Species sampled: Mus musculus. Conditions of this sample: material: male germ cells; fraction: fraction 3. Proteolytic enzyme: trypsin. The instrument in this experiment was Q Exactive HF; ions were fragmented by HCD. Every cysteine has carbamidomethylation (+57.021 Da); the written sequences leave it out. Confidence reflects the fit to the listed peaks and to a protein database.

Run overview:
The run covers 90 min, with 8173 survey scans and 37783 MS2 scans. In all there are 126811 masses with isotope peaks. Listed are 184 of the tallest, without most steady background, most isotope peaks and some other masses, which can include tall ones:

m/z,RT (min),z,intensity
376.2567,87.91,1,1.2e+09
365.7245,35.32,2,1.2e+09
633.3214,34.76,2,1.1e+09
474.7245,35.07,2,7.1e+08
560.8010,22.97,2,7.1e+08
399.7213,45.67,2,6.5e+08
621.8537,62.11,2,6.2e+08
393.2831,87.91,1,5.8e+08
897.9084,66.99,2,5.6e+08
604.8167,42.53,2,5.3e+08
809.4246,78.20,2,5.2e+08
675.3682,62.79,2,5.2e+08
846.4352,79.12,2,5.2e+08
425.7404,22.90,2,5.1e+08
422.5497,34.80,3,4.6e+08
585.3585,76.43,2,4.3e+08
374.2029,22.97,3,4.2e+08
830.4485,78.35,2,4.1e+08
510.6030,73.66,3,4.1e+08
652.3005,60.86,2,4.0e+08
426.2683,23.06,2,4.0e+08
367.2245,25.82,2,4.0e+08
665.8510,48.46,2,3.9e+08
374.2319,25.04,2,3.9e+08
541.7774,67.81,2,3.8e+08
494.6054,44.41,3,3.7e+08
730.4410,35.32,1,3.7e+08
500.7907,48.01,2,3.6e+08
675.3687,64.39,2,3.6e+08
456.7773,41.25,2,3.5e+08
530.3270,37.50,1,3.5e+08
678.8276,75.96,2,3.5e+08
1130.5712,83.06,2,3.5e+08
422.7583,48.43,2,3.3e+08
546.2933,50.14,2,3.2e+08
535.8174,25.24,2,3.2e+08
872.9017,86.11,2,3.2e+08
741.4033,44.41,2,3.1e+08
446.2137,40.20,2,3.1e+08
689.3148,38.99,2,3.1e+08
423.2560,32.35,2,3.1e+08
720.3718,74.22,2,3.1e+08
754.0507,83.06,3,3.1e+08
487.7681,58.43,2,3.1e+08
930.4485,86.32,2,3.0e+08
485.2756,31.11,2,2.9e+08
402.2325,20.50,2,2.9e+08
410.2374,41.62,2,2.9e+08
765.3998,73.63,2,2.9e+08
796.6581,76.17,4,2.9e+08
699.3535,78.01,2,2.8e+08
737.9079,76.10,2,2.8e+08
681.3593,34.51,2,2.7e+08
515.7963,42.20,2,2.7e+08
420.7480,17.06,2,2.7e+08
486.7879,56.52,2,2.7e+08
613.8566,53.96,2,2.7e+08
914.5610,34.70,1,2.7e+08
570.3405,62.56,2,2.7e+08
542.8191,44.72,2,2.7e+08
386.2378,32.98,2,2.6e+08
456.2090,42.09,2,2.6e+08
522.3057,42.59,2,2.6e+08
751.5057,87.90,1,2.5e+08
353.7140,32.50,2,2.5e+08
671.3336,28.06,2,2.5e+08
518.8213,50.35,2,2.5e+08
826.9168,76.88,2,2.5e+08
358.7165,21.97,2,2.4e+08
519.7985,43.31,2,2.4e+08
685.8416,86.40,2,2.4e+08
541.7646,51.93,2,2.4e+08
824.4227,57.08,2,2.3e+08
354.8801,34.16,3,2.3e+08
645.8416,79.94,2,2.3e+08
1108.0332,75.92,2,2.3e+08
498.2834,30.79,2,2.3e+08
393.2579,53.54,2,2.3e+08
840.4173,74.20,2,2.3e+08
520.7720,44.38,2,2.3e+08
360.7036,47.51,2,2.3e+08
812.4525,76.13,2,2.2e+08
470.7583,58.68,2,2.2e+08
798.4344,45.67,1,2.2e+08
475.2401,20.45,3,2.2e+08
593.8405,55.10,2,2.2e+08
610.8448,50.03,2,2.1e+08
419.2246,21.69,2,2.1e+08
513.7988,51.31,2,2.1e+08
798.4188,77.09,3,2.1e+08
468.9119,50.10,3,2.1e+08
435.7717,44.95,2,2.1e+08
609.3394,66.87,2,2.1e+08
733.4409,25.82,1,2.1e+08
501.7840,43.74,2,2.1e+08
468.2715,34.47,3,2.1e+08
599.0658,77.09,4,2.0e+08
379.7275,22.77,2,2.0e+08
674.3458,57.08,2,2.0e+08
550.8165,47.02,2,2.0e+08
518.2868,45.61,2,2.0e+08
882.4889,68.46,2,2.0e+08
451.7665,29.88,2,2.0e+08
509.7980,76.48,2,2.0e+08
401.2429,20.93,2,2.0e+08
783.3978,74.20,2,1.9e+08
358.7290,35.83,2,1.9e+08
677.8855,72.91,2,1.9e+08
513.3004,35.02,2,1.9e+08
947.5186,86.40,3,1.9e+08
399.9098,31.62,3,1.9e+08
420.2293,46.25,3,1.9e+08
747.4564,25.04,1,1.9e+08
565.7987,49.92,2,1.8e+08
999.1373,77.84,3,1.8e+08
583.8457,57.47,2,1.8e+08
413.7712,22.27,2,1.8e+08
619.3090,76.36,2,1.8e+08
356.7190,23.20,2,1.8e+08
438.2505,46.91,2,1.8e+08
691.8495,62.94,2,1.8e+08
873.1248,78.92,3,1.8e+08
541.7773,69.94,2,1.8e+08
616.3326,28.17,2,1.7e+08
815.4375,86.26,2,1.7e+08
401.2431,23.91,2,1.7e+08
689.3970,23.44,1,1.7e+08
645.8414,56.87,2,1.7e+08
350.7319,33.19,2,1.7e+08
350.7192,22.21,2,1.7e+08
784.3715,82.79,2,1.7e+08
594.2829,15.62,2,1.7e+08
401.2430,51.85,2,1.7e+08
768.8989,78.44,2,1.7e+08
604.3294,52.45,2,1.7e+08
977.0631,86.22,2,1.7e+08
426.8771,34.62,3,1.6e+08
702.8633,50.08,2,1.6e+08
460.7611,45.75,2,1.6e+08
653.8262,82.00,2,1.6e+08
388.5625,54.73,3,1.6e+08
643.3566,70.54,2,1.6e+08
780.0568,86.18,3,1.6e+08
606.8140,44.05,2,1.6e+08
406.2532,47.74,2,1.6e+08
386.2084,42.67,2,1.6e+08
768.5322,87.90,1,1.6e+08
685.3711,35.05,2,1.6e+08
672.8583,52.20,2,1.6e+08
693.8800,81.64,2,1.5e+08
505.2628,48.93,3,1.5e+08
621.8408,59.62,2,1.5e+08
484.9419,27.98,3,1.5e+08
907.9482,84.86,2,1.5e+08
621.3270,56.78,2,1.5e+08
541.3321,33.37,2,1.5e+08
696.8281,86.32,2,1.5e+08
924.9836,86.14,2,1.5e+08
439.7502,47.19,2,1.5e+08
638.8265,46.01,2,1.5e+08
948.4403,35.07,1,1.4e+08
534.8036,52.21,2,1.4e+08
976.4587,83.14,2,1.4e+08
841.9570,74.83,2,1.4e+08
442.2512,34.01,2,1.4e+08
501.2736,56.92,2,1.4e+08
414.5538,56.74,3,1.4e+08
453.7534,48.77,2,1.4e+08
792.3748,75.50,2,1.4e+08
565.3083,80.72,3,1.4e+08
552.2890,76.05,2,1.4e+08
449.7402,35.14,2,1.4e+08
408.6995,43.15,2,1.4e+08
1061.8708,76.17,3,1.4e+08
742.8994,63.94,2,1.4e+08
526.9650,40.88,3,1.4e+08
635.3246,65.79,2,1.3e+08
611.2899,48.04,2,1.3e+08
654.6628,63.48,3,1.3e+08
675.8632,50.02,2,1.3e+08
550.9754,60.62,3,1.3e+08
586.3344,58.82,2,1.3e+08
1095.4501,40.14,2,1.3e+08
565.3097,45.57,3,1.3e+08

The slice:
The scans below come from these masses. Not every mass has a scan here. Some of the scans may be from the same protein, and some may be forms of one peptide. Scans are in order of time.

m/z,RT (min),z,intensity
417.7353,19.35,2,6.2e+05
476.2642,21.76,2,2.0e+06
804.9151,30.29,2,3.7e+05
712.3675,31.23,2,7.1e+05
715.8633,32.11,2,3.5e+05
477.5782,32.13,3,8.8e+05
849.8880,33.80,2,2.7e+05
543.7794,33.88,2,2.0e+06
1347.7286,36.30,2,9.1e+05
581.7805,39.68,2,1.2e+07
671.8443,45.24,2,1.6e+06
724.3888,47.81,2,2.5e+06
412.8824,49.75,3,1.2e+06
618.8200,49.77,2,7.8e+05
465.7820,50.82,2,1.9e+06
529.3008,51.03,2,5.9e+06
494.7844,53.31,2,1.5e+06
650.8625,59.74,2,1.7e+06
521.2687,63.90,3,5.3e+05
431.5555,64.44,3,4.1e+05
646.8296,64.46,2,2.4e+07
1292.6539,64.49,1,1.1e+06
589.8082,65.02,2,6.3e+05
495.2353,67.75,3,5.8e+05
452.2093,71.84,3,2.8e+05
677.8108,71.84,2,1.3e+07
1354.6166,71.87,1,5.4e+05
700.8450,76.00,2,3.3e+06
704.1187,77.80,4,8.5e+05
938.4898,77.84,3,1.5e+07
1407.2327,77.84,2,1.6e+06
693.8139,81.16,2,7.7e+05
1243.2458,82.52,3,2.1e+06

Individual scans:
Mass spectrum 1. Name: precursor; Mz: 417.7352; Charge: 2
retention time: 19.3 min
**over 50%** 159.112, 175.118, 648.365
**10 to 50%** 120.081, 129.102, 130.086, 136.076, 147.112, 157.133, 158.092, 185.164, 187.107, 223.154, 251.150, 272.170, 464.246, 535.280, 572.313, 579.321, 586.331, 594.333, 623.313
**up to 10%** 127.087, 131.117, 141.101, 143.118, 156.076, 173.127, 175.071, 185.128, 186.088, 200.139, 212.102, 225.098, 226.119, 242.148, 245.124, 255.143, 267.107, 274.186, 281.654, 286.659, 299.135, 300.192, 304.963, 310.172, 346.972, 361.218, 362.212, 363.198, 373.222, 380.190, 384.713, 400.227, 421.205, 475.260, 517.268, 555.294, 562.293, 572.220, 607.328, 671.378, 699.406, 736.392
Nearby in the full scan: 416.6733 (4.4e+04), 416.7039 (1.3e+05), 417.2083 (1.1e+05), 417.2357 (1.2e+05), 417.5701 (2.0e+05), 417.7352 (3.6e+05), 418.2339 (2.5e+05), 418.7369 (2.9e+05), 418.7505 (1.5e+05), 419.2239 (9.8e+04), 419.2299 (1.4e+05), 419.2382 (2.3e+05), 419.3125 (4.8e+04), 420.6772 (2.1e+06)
Interpreted peaks: y1 +R (175.12); y3 +TS (363.20); y4 +T (464.25); y5 +A (535.28); y6 +L (648.37); b2 +SV (187.11); b3 +L (300.19); y1-NH3 (158.09); y2-NH3 (245.12); y5-H2O (517.27); a2 (159.11); internal LA-CO (157.13); internal LA (185.13)
Interpretation: SVLATTSR (prob. 99%)

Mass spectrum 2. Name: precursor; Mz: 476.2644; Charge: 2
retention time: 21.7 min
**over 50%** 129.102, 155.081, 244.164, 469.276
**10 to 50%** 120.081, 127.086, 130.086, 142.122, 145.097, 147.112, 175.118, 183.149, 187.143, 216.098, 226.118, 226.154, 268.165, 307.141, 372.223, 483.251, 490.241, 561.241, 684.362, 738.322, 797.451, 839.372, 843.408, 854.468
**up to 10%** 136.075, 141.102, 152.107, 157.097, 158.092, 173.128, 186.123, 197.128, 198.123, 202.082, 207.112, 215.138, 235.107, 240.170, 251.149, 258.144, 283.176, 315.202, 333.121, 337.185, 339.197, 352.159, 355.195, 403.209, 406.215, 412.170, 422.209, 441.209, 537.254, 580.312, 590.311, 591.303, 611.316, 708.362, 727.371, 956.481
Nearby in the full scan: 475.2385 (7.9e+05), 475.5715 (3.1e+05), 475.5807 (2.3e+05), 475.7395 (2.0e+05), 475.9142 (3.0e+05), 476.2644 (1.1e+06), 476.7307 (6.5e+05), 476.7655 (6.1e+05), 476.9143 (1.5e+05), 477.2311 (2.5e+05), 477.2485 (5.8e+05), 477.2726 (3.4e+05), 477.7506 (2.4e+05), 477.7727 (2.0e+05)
Interpreted peaks: y1 +K (147.11); y2 +P (244.16); y3 +A (315.20); y4 +G (372.22); y5 +P (469.28); y7 +SQ (684.36); y8 +L (797.45); y9 +G (854.47); b2 +PG (155.08); b3 +L (268.17); b4 +S (355.20); b5 +Q (483.25); b6 +P (580.31); b8 +GA (708.36); y1-H2O (129.10); y1-NH3 (130.09); y2-H2O (226.15); b4-H2O (337.19); a2 (127.09); a3 (240.17); internal QP-CO (198.12); internal SQ (216.10); internal QP (226.12); internal GLS (258.14)
Interpretation: PGLSQPGAPK (prob. 99%)

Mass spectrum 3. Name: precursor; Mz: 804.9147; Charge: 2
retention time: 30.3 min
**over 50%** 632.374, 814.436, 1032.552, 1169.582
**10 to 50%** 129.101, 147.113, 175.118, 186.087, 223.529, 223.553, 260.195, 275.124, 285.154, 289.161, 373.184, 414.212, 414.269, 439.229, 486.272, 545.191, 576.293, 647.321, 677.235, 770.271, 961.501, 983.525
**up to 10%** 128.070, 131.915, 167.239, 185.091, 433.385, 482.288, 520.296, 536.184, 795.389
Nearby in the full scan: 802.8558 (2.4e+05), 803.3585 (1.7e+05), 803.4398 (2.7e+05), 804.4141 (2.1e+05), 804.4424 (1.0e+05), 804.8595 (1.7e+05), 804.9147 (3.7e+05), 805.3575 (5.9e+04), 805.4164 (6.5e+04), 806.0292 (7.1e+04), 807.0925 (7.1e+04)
Interpreted peaks: y1 +R (175.12); y2 +N (289.16); y7 (814.44); y8 +F (961.50); y9 +A (1032.55); b4 (439.23); b5 +H (576.29); b6 +A (647.32); b2-H2O (185.09)
Interpretation: TTVHHAFPVVTENR picked at isotope +1 (prob. 90%)

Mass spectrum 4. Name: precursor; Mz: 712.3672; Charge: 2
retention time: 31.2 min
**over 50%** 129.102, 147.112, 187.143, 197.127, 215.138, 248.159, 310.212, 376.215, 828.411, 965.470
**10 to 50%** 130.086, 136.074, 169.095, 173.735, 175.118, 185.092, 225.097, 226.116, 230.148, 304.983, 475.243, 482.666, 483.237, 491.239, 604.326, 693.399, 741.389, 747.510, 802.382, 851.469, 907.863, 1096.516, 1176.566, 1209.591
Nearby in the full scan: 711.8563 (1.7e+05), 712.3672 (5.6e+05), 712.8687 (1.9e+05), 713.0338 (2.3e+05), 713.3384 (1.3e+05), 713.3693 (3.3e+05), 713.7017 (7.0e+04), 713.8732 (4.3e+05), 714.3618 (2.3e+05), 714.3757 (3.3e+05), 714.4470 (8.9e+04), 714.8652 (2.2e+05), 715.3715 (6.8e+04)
Interpreted peaks: -
Interpretation: unknown

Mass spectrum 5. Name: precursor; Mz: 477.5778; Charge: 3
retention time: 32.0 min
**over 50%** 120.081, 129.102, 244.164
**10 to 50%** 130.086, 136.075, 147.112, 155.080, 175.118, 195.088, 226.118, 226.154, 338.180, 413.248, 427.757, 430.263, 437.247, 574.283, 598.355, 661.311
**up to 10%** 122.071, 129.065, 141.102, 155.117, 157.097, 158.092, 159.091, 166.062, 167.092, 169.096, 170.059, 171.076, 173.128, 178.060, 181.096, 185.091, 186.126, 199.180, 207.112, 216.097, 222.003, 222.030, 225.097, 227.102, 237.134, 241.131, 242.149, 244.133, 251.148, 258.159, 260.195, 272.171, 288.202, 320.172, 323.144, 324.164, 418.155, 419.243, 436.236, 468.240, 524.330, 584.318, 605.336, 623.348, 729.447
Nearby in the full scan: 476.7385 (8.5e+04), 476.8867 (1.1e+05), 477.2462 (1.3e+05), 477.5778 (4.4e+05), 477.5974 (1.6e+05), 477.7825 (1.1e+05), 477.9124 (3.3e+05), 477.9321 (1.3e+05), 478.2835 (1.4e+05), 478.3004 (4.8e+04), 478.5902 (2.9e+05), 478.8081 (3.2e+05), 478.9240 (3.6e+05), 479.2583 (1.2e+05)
Interpreted peaks: y1 +K (147.11); y2 +P (244.16); y5 +SQD (574.28); y6 +S (661.31); b3 +ISH (338.18); b4 +V (437.25); b6 +VS (623.35); y1-H2O (129.10); y1-NH3 (130.09); y2-H2O (226.15); b3-H2O (320.17); b4-H2O (419.24); b6-H2O (605.34); a2 (173.13); internal SQ (216.10); internal SH (225.10); internal HV (237.13); internal SHV (324.16); internal SSQD (418.16); imm. F (120.08)
Interpretation: ISHVVSFSSQDPK (prob. 99%)

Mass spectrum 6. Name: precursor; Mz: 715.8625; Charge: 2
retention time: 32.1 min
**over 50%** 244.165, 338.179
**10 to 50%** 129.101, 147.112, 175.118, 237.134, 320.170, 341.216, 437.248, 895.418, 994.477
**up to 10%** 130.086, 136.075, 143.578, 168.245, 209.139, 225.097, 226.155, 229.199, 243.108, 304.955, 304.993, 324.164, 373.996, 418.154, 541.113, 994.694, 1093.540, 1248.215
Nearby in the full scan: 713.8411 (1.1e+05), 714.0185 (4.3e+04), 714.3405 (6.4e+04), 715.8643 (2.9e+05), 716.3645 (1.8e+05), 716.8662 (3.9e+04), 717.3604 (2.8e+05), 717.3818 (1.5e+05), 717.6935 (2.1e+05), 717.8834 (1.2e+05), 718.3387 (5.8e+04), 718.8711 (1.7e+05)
The same neutral mass as scan 5, in a different charge state and at about the same time. Shared peaks include scan 5's b3, b4, y1 and y2.
Interpreted peaks: y1 +K (147.11); y2 +P (244.17); y8 (895.42); y9 +V (994.48); y10 +V (1093.54); b3 +ISH (338.18); b4 +V (437.25); y1-H2O (129.10); y1-NH3 (130.09); y2-H2O (226.16); b3-H2O (320.17); internal HV-CO (209.14); internal SH (225.10); internal HV (237.13); internal SHV (324.16); internal SSQD (418.15)
Interpretation: ISHVVSFSSQDPK (prob. 90%)

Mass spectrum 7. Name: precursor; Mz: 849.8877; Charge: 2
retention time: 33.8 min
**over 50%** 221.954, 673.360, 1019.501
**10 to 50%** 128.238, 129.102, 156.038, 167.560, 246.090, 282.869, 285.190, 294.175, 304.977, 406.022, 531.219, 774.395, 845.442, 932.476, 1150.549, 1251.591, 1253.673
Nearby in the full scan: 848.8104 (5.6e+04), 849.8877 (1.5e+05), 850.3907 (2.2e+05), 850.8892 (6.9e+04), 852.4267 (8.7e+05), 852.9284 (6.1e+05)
Interpreted peaks: y6 (673.36); y7 +T (774.40); y8 +A (845.44); y9 +S (932.48); y10 +S (1019.50); y11 +M (1150.55); y12 +T (1251.59); b2 +MN (246.09); b5-H2O (531.22)
Interpretation: MNTTTMSSATPNSSIR (prob. 99%)

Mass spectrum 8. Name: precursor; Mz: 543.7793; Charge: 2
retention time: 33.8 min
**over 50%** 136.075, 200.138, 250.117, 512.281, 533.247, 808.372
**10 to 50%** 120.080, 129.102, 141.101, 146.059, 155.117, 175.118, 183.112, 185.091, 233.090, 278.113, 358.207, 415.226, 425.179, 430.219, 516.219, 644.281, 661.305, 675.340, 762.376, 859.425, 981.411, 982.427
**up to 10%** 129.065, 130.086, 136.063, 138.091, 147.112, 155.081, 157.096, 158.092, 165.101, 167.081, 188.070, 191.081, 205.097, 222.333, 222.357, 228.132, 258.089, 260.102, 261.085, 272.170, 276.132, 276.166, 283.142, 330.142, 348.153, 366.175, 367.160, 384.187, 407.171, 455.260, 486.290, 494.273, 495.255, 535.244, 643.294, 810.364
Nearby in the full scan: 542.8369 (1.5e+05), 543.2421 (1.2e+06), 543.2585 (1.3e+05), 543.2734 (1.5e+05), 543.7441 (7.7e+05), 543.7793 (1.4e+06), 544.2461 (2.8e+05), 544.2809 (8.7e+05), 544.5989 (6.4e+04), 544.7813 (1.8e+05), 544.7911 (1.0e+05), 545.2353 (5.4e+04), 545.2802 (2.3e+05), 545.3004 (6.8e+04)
Interpreted peaks: y1 +K (147.11); y3 +PN (358.21); y4 +G (415.23); y5 +P (512.28); y6 +Y (675.34); y7 +S (762.38); y8 +P (859.43); y8++ (430.22); b2 +NL (228.13); y1-H2O (129.10); y1-NH3 (130.09); y5-NH3 (495.26); a2 (200.14); internal PSY-H2O (330.14); internal PSY (348.15); internal PGPN (366.18); imm. Y (136.08)
Interpretation: NLPSYPGPNK (prob. 99%)
Further peaks fit a co-eluting peptide: NYFQPCTR (2+), giving y1 (175.12); y2 (276.17); b2 (278.11); b3 (425.18); y4 (533.25); y5 (661.31); y6 (808.37)

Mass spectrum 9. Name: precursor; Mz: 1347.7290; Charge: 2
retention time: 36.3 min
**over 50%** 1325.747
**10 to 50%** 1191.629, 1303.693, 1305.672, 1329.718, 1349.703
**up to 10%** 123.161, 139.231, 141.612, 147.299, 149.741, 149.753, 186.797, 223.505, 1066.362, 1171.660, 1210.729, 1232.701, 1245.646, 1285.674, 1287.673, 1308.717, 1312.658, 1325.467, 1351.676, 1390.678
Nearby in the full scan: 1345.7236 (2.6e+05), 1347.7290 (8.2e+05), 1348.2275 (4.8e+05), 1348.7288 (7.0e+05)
Interpreted peaks: -
Interpretation: none found

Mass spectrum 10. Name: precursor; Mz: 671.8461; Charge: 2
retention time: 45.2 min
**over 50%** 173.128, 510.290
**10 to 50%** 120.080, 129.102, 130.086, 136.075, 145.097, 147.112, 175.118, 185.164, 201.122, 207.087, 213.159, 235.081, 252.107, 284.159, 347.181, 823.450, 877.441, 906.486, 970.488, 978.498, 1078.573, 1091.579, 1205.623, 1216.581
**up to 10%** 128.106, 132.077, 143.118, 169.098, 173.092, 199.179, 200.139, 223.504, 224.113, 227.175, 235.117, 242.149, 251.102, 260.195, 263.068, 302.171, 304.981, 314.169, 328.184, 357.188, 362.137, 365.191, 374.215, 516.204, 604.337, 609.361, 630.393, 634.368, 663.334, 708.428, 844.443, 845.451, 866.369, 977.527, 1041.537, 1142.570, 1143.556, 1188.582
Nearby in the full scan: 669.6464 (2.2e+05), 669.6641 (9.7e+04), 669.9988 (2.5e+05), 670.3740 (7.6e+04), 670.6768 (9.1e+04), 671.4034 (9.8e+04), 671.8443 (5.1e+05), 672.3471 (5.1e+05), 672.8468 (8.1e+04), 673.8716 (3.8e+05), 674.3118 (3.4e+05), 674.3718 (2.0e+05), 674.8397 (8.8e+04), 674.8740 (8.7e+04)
Interpreted peaks: y1 +R (175.12); y3 +QA (374.22); y5 +FL (634.37); y7 +NE (877.44); y8 +T (978.50); y9 +L (1091.58); y10 +N (1205.62); b2 +HN (252.11); b3 +L (365.19); y3-NH3 (357.19); b2-NH3 (235.08); b3-H2O (347.18); a2 (224.11); precursor-NH3++ (663.33); imm. F (120.08)
Interpretation: HNLTNEFLQAR (prob. 99%)

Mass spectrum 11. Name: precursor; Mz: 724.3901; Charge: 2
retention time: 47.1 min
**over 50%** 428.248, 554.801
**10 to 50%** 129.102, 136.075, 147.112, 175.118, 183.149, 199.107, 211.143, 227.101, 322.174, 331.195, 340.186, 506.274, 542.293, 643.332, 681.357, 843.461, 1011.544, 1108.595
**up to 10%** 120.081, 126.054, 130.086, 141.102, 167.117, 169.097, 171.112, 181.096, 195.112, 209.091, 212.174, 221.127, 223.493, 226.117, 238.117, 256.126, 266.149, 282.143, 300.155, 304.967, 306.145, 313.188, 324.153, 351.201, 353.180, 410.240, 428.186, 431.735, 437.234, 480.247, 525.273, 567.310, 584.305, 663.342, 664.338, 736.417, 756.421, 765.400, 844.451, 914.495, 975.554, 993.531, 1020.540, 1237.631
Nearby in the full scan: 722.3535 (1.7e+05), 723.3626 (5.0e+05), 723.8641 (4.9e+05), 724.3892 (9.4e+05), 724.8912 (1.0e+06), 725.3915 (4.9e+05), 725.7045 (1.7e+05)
Interpreted peaks: y1 +K (147.11); y3 +PS (331.20); y4 +P (428.25); y5 +N (542.29); y6 +T (643.33); y7 +L (756.42); y8 +S (843.46); y9 +A (914.50); y10 +P (1011.54); y10++ (506.27); y11 +P (1108.60); y11++ (554.80); y12 +E (1237.63); b2 +LP (211.14); b3 +E (340.19); b4 +P (437.23); b10 (1020.54); y1-H2O (129.10); y1-NH3 (130.09); y3-H2O (313.19); y4-H2O (410.24); y10-H2O (993.53); b3-H2O (322.17); a2 (183.15); internal PA-CO (141.10); internal PP-CO (167.12); internal PA (169.10); internal PP (195.11); internal PE-CO (199.11); internal PE-H2O (209.09); internal PE (227.10); internal PAS-H2O (238.12); internal PAS (256.13); internal PPA (266.15); internal PPS (282.14); internal PEP-H2O (306.15); internal PEP (324.15); internal PPAS (353.18); internal PPASLT (567.31); internal PASLTN (584.31)
Interpretation: LPEPPASLTNPPSK (prob. 99%)

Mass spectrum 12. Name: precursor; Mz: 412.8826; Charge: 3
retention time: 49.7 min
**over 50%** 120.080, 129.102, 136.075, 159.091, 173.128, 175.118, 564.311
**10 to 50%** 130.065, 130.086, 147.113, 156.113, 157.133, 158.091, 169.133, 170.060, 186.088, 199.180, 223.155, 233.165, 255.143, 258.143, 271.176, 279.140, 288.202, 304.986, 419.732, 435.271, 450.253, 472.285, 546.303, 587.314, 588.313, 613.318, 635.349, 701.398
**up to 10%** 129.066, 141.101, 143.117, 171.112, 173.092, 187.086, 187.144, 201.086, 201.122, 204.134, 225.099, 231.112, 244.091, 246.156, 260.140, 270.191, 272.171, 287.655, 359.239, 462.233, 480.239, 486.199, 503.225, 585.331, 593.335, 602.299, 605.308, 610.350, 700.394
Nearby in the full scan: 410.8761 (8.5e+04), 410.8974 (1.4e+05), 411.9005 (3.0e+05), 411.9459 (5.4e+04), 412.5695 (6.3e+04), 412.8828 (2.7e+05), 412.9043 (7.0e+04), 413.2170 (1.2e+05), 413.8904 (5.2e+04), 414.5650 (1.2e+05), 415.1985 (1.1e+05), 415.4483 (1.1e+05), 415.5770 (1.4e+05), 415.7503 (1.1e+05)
Interpreted peaks: y1 +R (175.12); y2 +L (288.20); y3 +F (435.27); y4 +E (564.31); y5 +A (635.35); b2 +MK (260.14); b4 +EN (503.23); b5 +V (602.30); y1-NH3 (158.09); y2-H2O (270.19); y2-NH3 (271.18); y4-H2O (546.30); b3-H2O++ (186.09); b4-NH3 (486.20); imm. F (120.08)
Interpretation: MKENVAEFLR (prob. 98%)

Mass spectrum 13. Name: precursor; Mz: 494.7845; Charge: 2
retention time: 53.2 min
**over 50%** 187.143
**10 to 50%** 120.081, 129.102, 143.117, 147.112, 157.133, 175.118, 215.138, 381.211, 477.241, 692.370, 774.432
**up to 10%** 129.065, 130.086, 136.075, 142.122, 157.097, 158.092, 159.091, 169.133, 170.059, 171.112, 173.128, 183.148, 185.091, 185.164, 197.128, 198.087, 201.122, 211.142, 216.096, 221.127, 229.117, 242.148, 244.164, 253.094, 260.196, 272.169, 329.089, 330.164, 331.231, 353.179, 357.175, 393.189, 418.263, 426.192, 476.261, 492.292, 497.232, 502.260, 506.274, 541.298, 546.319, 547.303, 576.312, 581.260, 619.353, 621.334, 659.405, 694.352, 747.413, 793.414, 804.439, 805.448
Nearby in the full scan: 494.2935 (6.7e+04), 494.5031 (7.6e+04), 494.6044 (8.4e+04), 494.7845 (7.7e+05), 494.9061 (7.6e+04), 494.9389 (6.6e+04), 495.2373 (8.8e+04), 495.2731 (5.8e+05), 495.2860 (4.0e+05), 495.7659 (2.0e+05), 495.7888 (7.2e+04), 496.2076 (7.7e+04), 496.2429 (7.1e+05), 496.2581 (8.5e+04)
Interpreted peaks: y1 +K (147.11); y2 +L (260.20); y3 +A (331.23); y4 +S (418.26); y5 +Q (546.32); y6 +L (659.41); y7 +D (774.43); b2 +TL (215.14); b3 +D (330.16); y1-H2O (129.10); y1-NH3 (130.09); y4-NH3++ (201.12); b2-H2O (197.13); a2 (187.14); internal QS-H2O (198.09); internal QS (216.10); internal LD (229.12); internal LQ (242.15); internal DLQ (357.18)
Interpretation: TLDLQSALK (prob. 99%)

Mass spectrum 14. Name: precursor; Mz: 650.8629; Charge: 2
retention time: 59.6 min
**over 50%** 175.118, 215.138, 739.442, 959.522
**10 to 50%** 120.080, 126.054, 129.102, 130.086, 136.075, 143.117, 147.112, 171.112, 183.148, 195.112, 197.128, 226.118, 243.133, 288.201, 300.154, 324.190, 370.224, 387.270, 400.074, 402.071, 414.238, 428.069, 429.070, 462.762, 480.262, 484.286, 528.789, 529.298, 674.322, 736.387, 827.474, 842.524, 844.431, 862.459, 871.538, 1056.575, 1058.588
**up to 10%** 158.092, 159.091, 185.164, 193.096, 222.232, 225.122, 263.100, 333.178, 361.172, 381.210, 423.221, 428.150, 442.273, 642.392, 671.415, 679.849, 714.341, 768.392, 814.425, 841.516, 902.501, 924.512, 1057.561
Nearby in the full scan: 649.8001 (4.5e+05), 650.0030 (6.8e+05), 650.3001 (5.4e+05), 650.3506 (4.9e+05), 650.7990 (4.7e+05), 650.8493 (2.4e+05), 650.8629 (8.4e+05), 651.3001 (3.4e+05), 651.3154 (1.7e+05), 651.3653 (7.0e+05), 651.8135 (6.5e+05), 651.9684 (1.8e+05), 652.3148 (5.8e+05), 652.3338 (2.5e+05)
Interpreted peaks: y1 +R (175.12); y4 +PAV (442.27); y5 +S (529.30); y6 +L (642.39); y7 +P (739.44); y7++ (370.22); y8 +Y (902.50); y9 +G (959.52); y9++ (480.26); y10 +V (1058.59); b2 +EL (243.13); y1-NH3 (158.09); b2-H2O (225.12); b3-H2O (324.19); b4-H2O (381.21); a2 (215.14); internal AV-CO (143.12); internal AV (171.11); imm. Y (136.08)
Interpretation: ELVGYPLSPAVR (prob. 99%)

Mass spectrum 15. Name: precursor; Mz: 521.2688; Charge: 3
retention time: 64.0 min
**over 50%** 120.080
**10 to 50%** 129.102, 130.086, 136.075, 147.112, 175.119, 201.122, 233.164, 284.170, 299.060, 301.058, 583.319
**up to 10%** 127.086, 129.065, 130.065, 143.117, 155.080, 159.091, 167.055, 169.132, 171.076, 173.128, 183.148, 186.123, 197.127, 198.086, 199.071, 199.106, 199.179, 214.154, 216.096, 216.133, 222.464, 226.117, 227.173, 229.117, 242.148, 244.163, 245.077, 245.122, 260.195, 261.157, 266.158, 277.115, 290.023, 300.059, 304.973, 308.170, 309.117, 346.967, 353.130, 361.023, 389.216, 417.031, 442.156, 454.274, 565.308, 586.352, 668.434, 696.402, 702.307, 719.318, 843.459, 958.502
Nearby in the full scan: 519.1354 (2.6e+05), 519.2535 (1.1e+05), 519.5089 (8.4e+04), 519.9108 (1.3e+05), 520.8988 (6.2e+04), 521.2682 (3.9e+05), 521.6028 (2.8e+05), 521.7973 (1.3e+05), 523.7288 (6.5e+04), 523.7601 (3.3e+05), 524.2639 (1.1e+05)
Interpreted peaks: y1 +K (147.11); y2 +L (260.20); y4 +GH (454.27); y5 +E (583.32); y6 +L (696.40); y7 +F (843.46); b6 (719.32); y1-H2O (129.10); y1-NH3 (130.09); y5-H2O (565.31); b6-NH3 (702.31); internal GHL (308.17); imm. F (120.08)
Interpretation: TGRCIMFLEGHLK (prob. 95%)

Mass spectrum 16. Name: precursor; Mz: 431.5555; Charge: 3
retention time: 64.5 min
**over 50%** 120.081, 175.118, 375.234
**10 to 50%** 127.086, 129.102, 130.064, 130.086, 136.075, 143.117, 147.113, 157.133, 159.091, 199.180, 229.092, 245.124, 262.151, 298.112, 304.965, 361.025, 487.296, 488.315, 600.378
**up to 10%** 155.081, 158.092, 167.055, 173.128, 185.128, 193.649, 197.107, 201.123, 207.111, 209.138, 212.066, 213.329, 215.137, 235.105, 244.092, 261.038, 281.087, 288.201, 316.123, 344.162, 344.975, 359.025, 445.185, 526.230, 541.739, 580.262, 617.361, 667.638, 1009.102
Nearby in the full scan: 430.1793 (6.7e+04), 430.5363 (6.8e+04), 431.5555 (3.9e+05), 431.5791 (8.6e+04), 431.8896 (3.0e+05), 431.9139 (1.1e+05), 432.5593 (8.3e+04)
Interpreted peaks: y1 +R (175.12); y2 +S (262.15); y3 +I (375.23); y4 +I (488.32); y5 +E (617.36); b2 +NN (229.09); b3 +S (316.12); y1-NH3 (158.09); y2-NH3 (245.12); b2-NH3 (212.07); b3-H2O (298.11); b4-H2O (445.19); internal IS-CO (173.13); internal IS (201.12); internal SF-CO (207.11); internal SF (235.11); internal NE (244.09); imm. F (120.08)
Interpretation: NNSFVNEIISR (prob. 99%)

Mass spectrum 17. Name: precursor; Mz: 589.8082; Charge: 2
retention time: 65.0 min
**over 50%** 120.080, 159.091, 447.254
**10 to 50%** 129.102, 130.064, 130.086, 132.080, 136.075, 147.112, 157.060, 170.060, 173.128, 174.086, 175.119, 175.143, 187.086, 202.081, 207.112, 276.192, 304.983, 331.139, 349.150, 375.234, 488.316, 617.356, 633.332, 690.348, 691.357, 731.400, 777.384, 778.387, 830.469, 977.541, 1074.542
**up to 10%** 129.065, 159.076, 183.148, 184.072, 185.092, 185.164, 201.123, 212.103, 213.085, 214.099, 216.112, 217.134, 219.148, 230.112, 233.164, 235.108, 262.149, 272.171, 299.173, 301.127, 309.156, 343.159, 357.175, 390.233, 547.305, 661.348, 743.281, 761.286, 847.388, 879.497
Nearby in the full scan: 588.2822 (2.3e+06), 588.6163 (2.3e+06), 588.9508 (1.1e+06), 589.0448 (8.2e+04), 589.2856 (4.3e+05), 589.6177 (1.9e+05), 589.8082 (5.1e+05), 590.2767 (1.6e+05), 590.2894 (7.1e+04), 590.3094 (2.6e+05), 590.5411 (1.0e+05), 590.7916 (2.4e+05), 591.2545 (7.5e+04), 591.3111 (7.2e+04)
Relative to scan 16, this peptide measures about 114.04 Da lighter. The peaks in common include that scan's y1, y2, y3, y4 and y5. Moved by the same mass: that scan's b3 to 202.08 (b2 here).
Interpreted peaks: y1 +R (175.12); y2 +S (262.15); y3 +I (375.23); y4 +I (488.32); y5 +E (617.36); y6 +N (731.40); y7 +V (830.47); y8 +F (977.54); b2 +NS (202.08); b3 +F (349.15); b2-H2O (184.07); b3-H2O (331.14); a2 (174.09); internal VNE (343.16); internal NEI (357.18); imm. F (120.08)
Interpretation: NSFVNEIISR (prob. 99%)

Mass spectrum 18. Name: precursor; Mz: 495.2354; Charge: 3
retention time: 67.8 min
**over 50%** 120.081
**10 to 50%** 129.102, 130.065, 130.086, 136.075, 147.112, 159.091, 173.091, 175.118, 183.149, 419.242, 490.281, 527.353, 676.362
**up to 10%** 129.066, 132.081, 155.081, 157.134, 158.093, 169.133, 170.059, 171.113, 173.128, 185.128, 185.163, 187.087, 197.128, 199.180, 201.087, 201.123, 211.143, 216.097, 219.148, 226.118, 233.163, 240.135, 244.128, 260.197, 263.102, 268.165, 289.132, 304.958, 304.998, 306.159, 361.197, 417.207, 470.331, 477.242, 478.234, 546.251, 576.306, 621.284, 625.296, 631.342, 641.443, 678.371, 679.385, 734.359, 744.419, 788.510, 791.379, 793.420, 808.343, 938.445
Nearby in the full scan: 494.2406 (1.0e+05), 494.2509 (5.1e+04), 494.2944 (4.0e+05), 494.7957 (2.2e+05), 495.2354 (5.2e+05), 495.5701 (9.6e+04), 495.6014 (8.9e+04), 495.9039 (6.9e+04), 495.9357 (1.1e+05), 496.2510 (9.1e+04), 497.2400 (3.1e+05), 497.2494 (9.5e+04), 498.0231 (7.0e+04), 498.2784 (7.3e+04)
Interpreted peaks: y1 +R (175.12); y2 +M (306.16); y3 +L (419.24); y4 +A (490.28); y5 +W (676.36); y6 +D (791.38); y7 +F (938.45); b2 +KN[Deamidated] (244.13); b5 +SSQ (546.25); b7 +FD (808.34); y1-NH3 (158.09); y2-NH3 (289.13); b2-H2O (226.12); b4-NH3++ (201.09); internal AL-CO (157.13); internal AL (185.13); internal SQ (216.10); internal FD (263.10); imm. F (120.08); imm. W (159.09)
Interpretation: KN[Deamidated]SSQFDWALMR (prob. 85%); alternatively KNSSQ[Deamidated]FDWALMR (prob. 15%)
Positional isomers that this scan does not fully resolve.

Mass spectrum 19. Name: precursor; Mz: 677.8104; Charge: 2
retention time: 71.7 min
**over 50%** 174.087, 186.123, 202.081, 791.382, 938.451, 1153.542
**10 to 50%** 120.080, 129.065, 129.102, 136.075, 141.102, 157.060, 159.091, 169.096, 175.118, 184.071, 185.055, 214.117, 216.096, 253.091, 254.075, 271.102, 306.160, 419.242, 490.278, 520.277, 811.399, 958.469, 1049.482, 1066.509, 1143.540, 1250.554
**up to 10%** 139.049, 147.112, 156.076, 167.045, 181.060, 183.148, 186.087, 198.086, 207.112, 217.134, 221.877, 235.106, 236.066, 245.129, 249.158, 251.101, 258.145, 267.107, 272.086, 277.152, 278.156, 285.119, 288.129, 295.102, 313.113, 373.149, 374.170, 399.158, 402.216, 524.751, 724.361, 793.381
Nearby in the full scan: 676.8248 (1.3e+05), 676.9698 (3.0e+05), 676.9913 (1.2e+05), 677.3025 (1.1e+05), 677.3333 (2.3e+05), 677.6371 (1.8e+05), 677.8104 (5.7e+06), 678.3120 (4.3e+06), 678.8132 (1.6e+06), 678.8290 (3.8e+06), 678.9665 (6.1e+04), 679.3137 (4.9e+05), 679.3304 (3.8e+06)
Compared with scan 18, the neutral mass is about 129.08 Da lighter. Recurring here: that scan's y1, y2, y3, y4, y6 and y7.
Interpreted peaks: y1 +R (175.12); y2 +M (306.16); y3 +L (419.24); y4 +A (490.28); y6 +DW (791.38); y7 +F (938.45); y8 +Q (1066.51); y9 +S (1153.54); b2 +NS (202.08); y3-NH3 (402.22); y8-H2O++ (524.75); b2-H2O (184.07); b2-NH3 (185.06); b3-H2O (271.10); b3-NH3 (272.09); b4-H2O (399.16); a2 (174.09); internal SQ-H2O (198.09); internal SQ (216.10); internal LM-CO (217.13); internal LM (245.13); internal DWA (373.15); imm. F (120.08); imm. W (159.09)
Interpretation: NSSQFDWALMR (prob. 99%)

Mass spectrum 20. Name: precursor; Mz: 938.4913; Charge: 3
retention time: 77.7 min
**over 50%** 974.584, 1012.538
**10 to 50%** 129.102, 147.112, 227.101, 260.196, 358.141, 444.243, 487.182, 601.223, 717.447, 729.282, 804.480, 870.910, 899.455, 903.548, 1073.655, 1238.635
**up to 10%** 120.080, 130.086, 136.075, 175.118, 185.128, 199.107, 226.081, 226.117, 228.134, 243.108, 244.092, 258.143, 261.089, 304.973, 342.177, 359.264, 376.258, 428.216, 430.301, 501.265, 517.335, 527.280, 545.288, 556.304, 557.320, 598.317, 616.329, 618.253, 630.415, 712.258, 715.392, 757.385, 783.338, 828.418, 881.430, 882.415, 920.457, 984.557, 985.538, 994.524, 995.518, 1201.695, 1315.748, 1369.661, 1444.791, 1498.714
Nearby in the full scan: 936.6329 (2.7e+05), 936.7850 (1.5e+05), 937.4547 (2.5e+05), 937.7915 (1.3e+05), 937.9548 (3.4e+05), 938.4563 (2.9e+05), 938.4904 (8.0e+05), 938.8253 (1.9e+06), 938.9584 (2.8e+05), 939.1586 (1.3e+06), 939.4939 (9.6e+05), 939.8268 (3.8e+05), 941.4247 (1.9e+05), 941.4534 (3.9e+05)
Interpreted peaks: y1 +K (147.11); y2 +I (260.20); y3 +V (359.26); y4 +A (430.30); y5 +S (517.34); y6 +L (630.42); y7 +S (717.45); y8 +S (804.48); y9 +V (903.55); y10 +A (974.58); y11 +V (1073.66); y13 +NQ (1315.75); y14 +E (1444.79); b5 (556.30); b7 +NS (757.39); b8 +A (828.42); b9 +A (899.46); b10 +L (1012.54); b12 +PE (1238.64); b13 +M (1369.66); b14 +E (1498.71); b16++ +NQ (870.91); y1-H2O (129.10); y1-NH3 (130.09); b10-H2O (994.52); b10-NH3 (995.52); internal AL (185.13); internal PE-CO (199.11); internal EN-H2O (226.08); internal PE (227.10); internal IN (228.13); internal NQ (243.11); internal EN (244.09); internal AVS (258.14); internal EM (261.09); internal NQV (342.18); internal PEM (358.14); internal PEME (487.18); internal PEMEN (601.22); internal PEMENQ (729.28)
Interpretation: KGEQINSAALPEMENQVAVSSLSAVIK (prob. 99%)

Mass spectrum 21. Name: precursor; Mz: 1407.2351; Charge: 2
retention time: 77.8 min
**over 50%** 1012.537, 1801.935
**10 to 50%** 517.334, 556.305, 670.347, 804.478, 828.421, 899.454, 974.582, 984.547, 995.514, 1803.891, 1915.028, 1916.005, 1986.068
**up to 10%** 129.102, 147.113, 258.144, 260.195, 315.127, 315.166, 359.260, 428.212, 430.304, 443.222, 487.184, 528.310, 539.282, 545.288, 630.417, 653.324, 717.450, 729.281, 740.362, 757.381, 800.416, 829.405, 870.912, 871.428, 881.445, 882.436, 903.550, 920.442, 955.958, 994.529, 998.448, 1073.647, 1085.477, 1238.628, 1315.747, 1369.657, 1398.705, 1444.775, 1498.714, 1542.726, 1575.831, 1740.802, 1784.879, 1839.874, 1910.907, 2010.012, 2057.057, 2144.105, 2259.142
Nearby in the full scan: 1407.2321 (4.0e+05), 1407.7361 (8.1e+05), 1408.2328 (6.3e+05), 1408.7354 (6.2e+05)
The same neutral mass as scan 20, in a different charge state and at about the same time. Shared peaks include scan 20's y6, y7, y8, y9, y10, y11, y13 and y14.
Interpreted peaks: y1 +K (147.11); y2 +I (260.20); y3 +V (359.26); y4 +A (430.30); y5 +S (517.33); y6 +L (630.42); y7 +S (717.45); y8 +S (804.48); y9 +V (903.55); y10 +A (974.58); y11 +V (1073.65); y13 +NQ (1315.75); y14 +E (1444.78); y15 +M (1575.83); y17 +PE (1801.94); y18 +L (1915.03); y19 +A (1986.07); y20 +A (2057.06); y21 +S (2144.11); b3 +KGE (315.17); b4 +Q (443.22); b5 +I (556.31); b6 +N (670.35); b7 +S (757.38); b8 +A (828.42); b9 +A (899.45); b10 +L (1012.54); b12 +PE (1238.63); b13 +M (1369.66); b14 +E (1498.71); b16 +NQ (1740.80); b16++ (870.91); b17 +V (1839.87); b17++ (920.44); b18 +A (1910.91); b18++ (955.96); b19 +V (2010.01); y1-H2O (129.10); y17-NH3 (1784.88); b5-NH3 (539.28); b6-NH3 (653.32); b7-NH3 (740.36); b9-H2O (881.45); b9-NH3 (882.44); b10-H2O (994.53); b10-NH3 (995.51); a5 (528.31); a8 (800.42); a10 (984.55); precursor-NH3++ (1398.71); internal AVS (258.14); internal GEQ (315.13); internal GEQI (428.21); internal PEME (487.18); internal PEMENQ (729.28)
Interpretation: KGEQINSAALPEMENQVAVSSLSAVIK (prob. 99%)

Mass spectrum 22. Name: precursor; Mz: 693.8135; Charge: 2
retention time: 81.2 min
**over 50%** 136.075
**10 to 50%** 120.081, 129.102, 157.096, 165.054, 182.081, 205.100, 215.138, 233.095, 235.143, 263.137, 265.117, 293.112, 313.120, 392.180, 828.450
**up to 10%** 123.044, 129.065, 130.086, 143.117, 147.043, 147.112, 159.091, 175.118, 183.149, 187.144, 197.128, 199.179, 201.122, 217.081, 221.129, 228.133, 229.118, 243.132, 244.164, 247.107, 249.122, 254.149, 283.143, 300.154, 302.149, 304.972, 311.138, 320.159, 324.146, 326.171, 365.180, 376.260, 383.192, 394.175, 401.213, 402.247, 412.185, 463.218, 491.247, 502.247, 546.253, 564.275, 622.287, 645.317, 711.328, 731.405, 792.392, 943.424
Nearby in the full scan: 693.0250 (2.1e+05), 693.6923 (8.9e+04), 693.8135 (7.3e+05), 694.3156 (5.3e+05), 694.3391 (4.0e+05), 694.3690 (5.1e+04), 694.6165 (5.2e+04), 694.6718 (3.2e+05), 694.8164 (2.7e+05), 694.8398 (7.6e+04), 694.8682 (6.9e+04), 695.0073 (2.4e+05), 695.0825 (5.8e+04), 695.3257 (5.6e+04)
Interpreted peaks: y1 +Y (182.08); y2 +M (313.12); b2 +VY (263.14); b3 +E (392.18); b4 +V (491.25); b6-H2O (645.32); b7-H2O (792.39); a2 (235.14); internal EV-CO (201.12); internal TM-CO (205.10); internal TF-CO (221.13); internal EV (229.12); internal TM (233.10); internal YT-H2O (247.11); internal TF (249.12); internal YT (265.12); internal FY-CO (283.14); internal YE (293.11); internal EVA (300.15); internal ATF-H2O (302.15); internal FY (311.14); internal ATF (320.16); internal TFY-H2O (394.18); internal TFY (412.19); internal YEVA (463.22); imm. F (120.08); imm. Y (136.08)
Interpretation: VYEVATFYTMY (prob. 99%)

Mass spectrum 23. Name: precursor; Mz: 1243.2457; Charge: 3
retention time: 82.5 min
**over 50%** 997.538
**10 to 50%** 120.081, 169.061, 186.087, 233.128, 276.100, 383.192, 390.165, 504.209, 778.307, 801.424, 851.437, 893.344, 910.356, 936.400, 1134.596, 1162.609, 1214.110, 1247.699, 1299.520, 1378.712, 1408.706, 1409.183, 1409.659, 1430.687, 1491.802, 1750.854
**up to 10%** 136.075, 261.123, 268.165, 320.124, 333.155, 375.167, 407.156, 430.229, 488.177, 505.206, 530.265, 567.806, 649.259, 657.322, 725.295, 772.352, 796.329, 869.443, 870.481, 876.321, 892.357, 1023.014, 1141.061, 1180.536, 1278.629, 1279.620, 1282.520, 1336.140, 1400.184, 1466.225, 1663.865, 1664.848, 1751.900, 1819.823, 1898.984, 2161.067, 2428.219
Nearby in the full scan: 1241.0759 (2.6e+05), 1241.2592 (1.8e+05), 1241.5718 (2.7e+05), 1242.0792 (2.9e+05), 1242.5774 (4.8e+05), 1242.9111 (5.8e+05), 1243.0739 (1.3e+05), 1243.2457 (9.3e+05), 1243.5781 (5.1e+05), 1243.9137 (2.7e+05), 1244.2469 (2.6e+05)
Interpreted peaks: y4 (430.23); y7 +TNR (801.42); y9 +PV (997.54); y10 +H (1134.60); y10++ (567.81); y11 +I (1247.70); y12 +M (1378.71); y13 +I (1491.80); y15 +GD (1663.87); y18++ +FFS (1023.01); y22++ (1214.11); y23++ +E (1278.63); y25++ +PY (1408.71); b2 +GQ (186.09); b3 +F (333.16); b5 +GD (505.21); b7 +SG (649.26); b8 +F (796.33); b9 +N (910.36); b12 +PYE (1299.52); y25-NH3++ (1400.18); b2-NH3 (169.06); b5-NH3 (488.18); b8-H2O (778.31); b9-H2O (892.36); b9-NH3 (893.34); b12-NH3 (1282.52); internal PY-CO (233.13); internal PY (261.12); internal PAV (268.17); internal FGD (320.12); internal NPY (375.17); internal PAVD (383.19); internal PYE (390.17); internal FGDS (407.16); internal NPYE (504.21); internal PYEPAV (657.32); imm. F (120.08); imm. Y (136.08)
Interpretation: GQFGDSGFNPYEPAVDFFSGDIMIHPVTNRPADK picked at isotope +2 (prob. 99%)

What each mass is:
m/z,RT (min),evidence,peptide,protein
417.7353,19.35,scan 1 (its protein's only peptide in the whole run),SVLATTSR,Mideas (rests on one peptide)
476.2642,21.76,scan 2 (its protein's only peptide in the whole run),PGLSQPGAPK,Usp30 (rests on one peptide)
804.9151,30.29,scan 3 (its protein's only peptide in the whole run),TTVHHAFPVVTENR picked at isotope +1,Clcn6 (rests on one peptide)
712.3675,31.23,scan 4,unknown,-
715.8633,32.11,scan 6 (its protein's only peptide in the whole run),ISHVVSFSSQDPK,Xntrpc (rests on one peptide)
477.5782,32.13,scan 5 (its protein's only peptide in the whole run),ISHVVSFSSQDPK,Xntrpc (rests on one peptide)
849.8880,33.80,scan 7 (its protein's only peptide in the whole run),MNTTTMSSATPNSSIR,Prc1 (rests on one peptide)
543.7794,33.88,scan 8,NLPSYPGPNK,Rasa3
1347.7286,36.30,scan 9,unknown,-
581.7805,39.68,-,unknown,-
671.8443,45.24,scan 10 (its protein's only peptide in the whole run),HNLTNEFLQAR,Clcn6 (rests on one peptide)
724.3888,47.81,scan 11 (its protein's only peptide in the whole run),LPEPPASLTNPPSK,Rnaseh2b (rests on one peptide)
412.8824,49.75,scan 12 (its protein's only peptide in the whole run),MKENVAEFLR,Cenpn (rests on one peptide)
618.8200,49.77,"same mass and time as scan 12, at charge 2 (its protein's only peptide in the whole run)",MKENVAEFLR,Cenpn (rests on one peptide)
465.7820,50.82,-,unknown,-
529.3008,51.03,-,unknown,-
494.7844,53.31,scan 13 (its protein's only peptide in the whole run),TLDLQSALK,Znf106 (rests on one peptide)
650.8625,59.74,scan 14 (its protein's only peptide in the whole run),ELVGYPLSPAVR,Rad51c (rests on one peptide)
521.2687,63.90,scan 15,TGRCIMFLEGHLK,Prpf4
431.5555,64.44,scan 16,NNSFVNEIISR,Msh2
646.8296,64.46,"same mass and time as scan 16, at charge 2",NNSFVNEIISR,Msh2
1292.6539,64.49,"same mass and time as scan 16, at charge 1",NNSFVNEIISR,Msh2
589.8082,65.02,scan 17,NSFVNEIISR,Msh2
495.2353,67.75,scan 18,KN[Deamidated]SSQFDWALMR (site uncertain),Lrpprc
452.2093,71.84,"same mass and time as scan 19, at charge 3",NSSQFDWALMR,Lrpprc
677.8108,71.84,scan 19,NSSQFDWALMR,Lrpprc
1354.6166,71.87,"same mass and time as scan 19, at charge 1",NSSQFDWALMR,Lrpprc
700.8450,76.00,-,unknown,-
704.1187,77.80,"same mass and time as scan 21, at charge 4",KGEQINSAALPEMENQVAVSSLSAVIK,Msh2
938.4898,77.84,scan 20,KGEQINSAALPEMENQVAVSSLSAVIK,Msh2
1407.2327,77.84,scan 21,KGEQINSAALPEMENQVAVSSLSAVIK,Msh2
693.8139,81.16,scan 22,VYEVATFYTMY,Ndufv2
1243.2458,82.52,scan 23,GQFGDSGFNPYEPAVDFFSGDIMIHPVTNRPADK picked at isotope +2,Bop1

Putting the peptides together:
- Scans 3 and 10: 2 peptides of H(+)/Cl(-) exchange transporter 6 (Clcn6, O35454). These scans cover residues 628-641 and 852-862 of its 870 residues.
- Scans 16, 17, 20 and 21: 3 peptides of DNA mismatch repair protein Msh2 (Msh2, P43247). These scans cover residues 249-275 and 919-929 of its 935 residues.
- Scans 18 and 19: 2 peptides of Leucine-rich PPR motif-containing protein, mitochondrial (Lrpprc, Q6PB66). These scans cover residues 77-88 of its 1392 residues.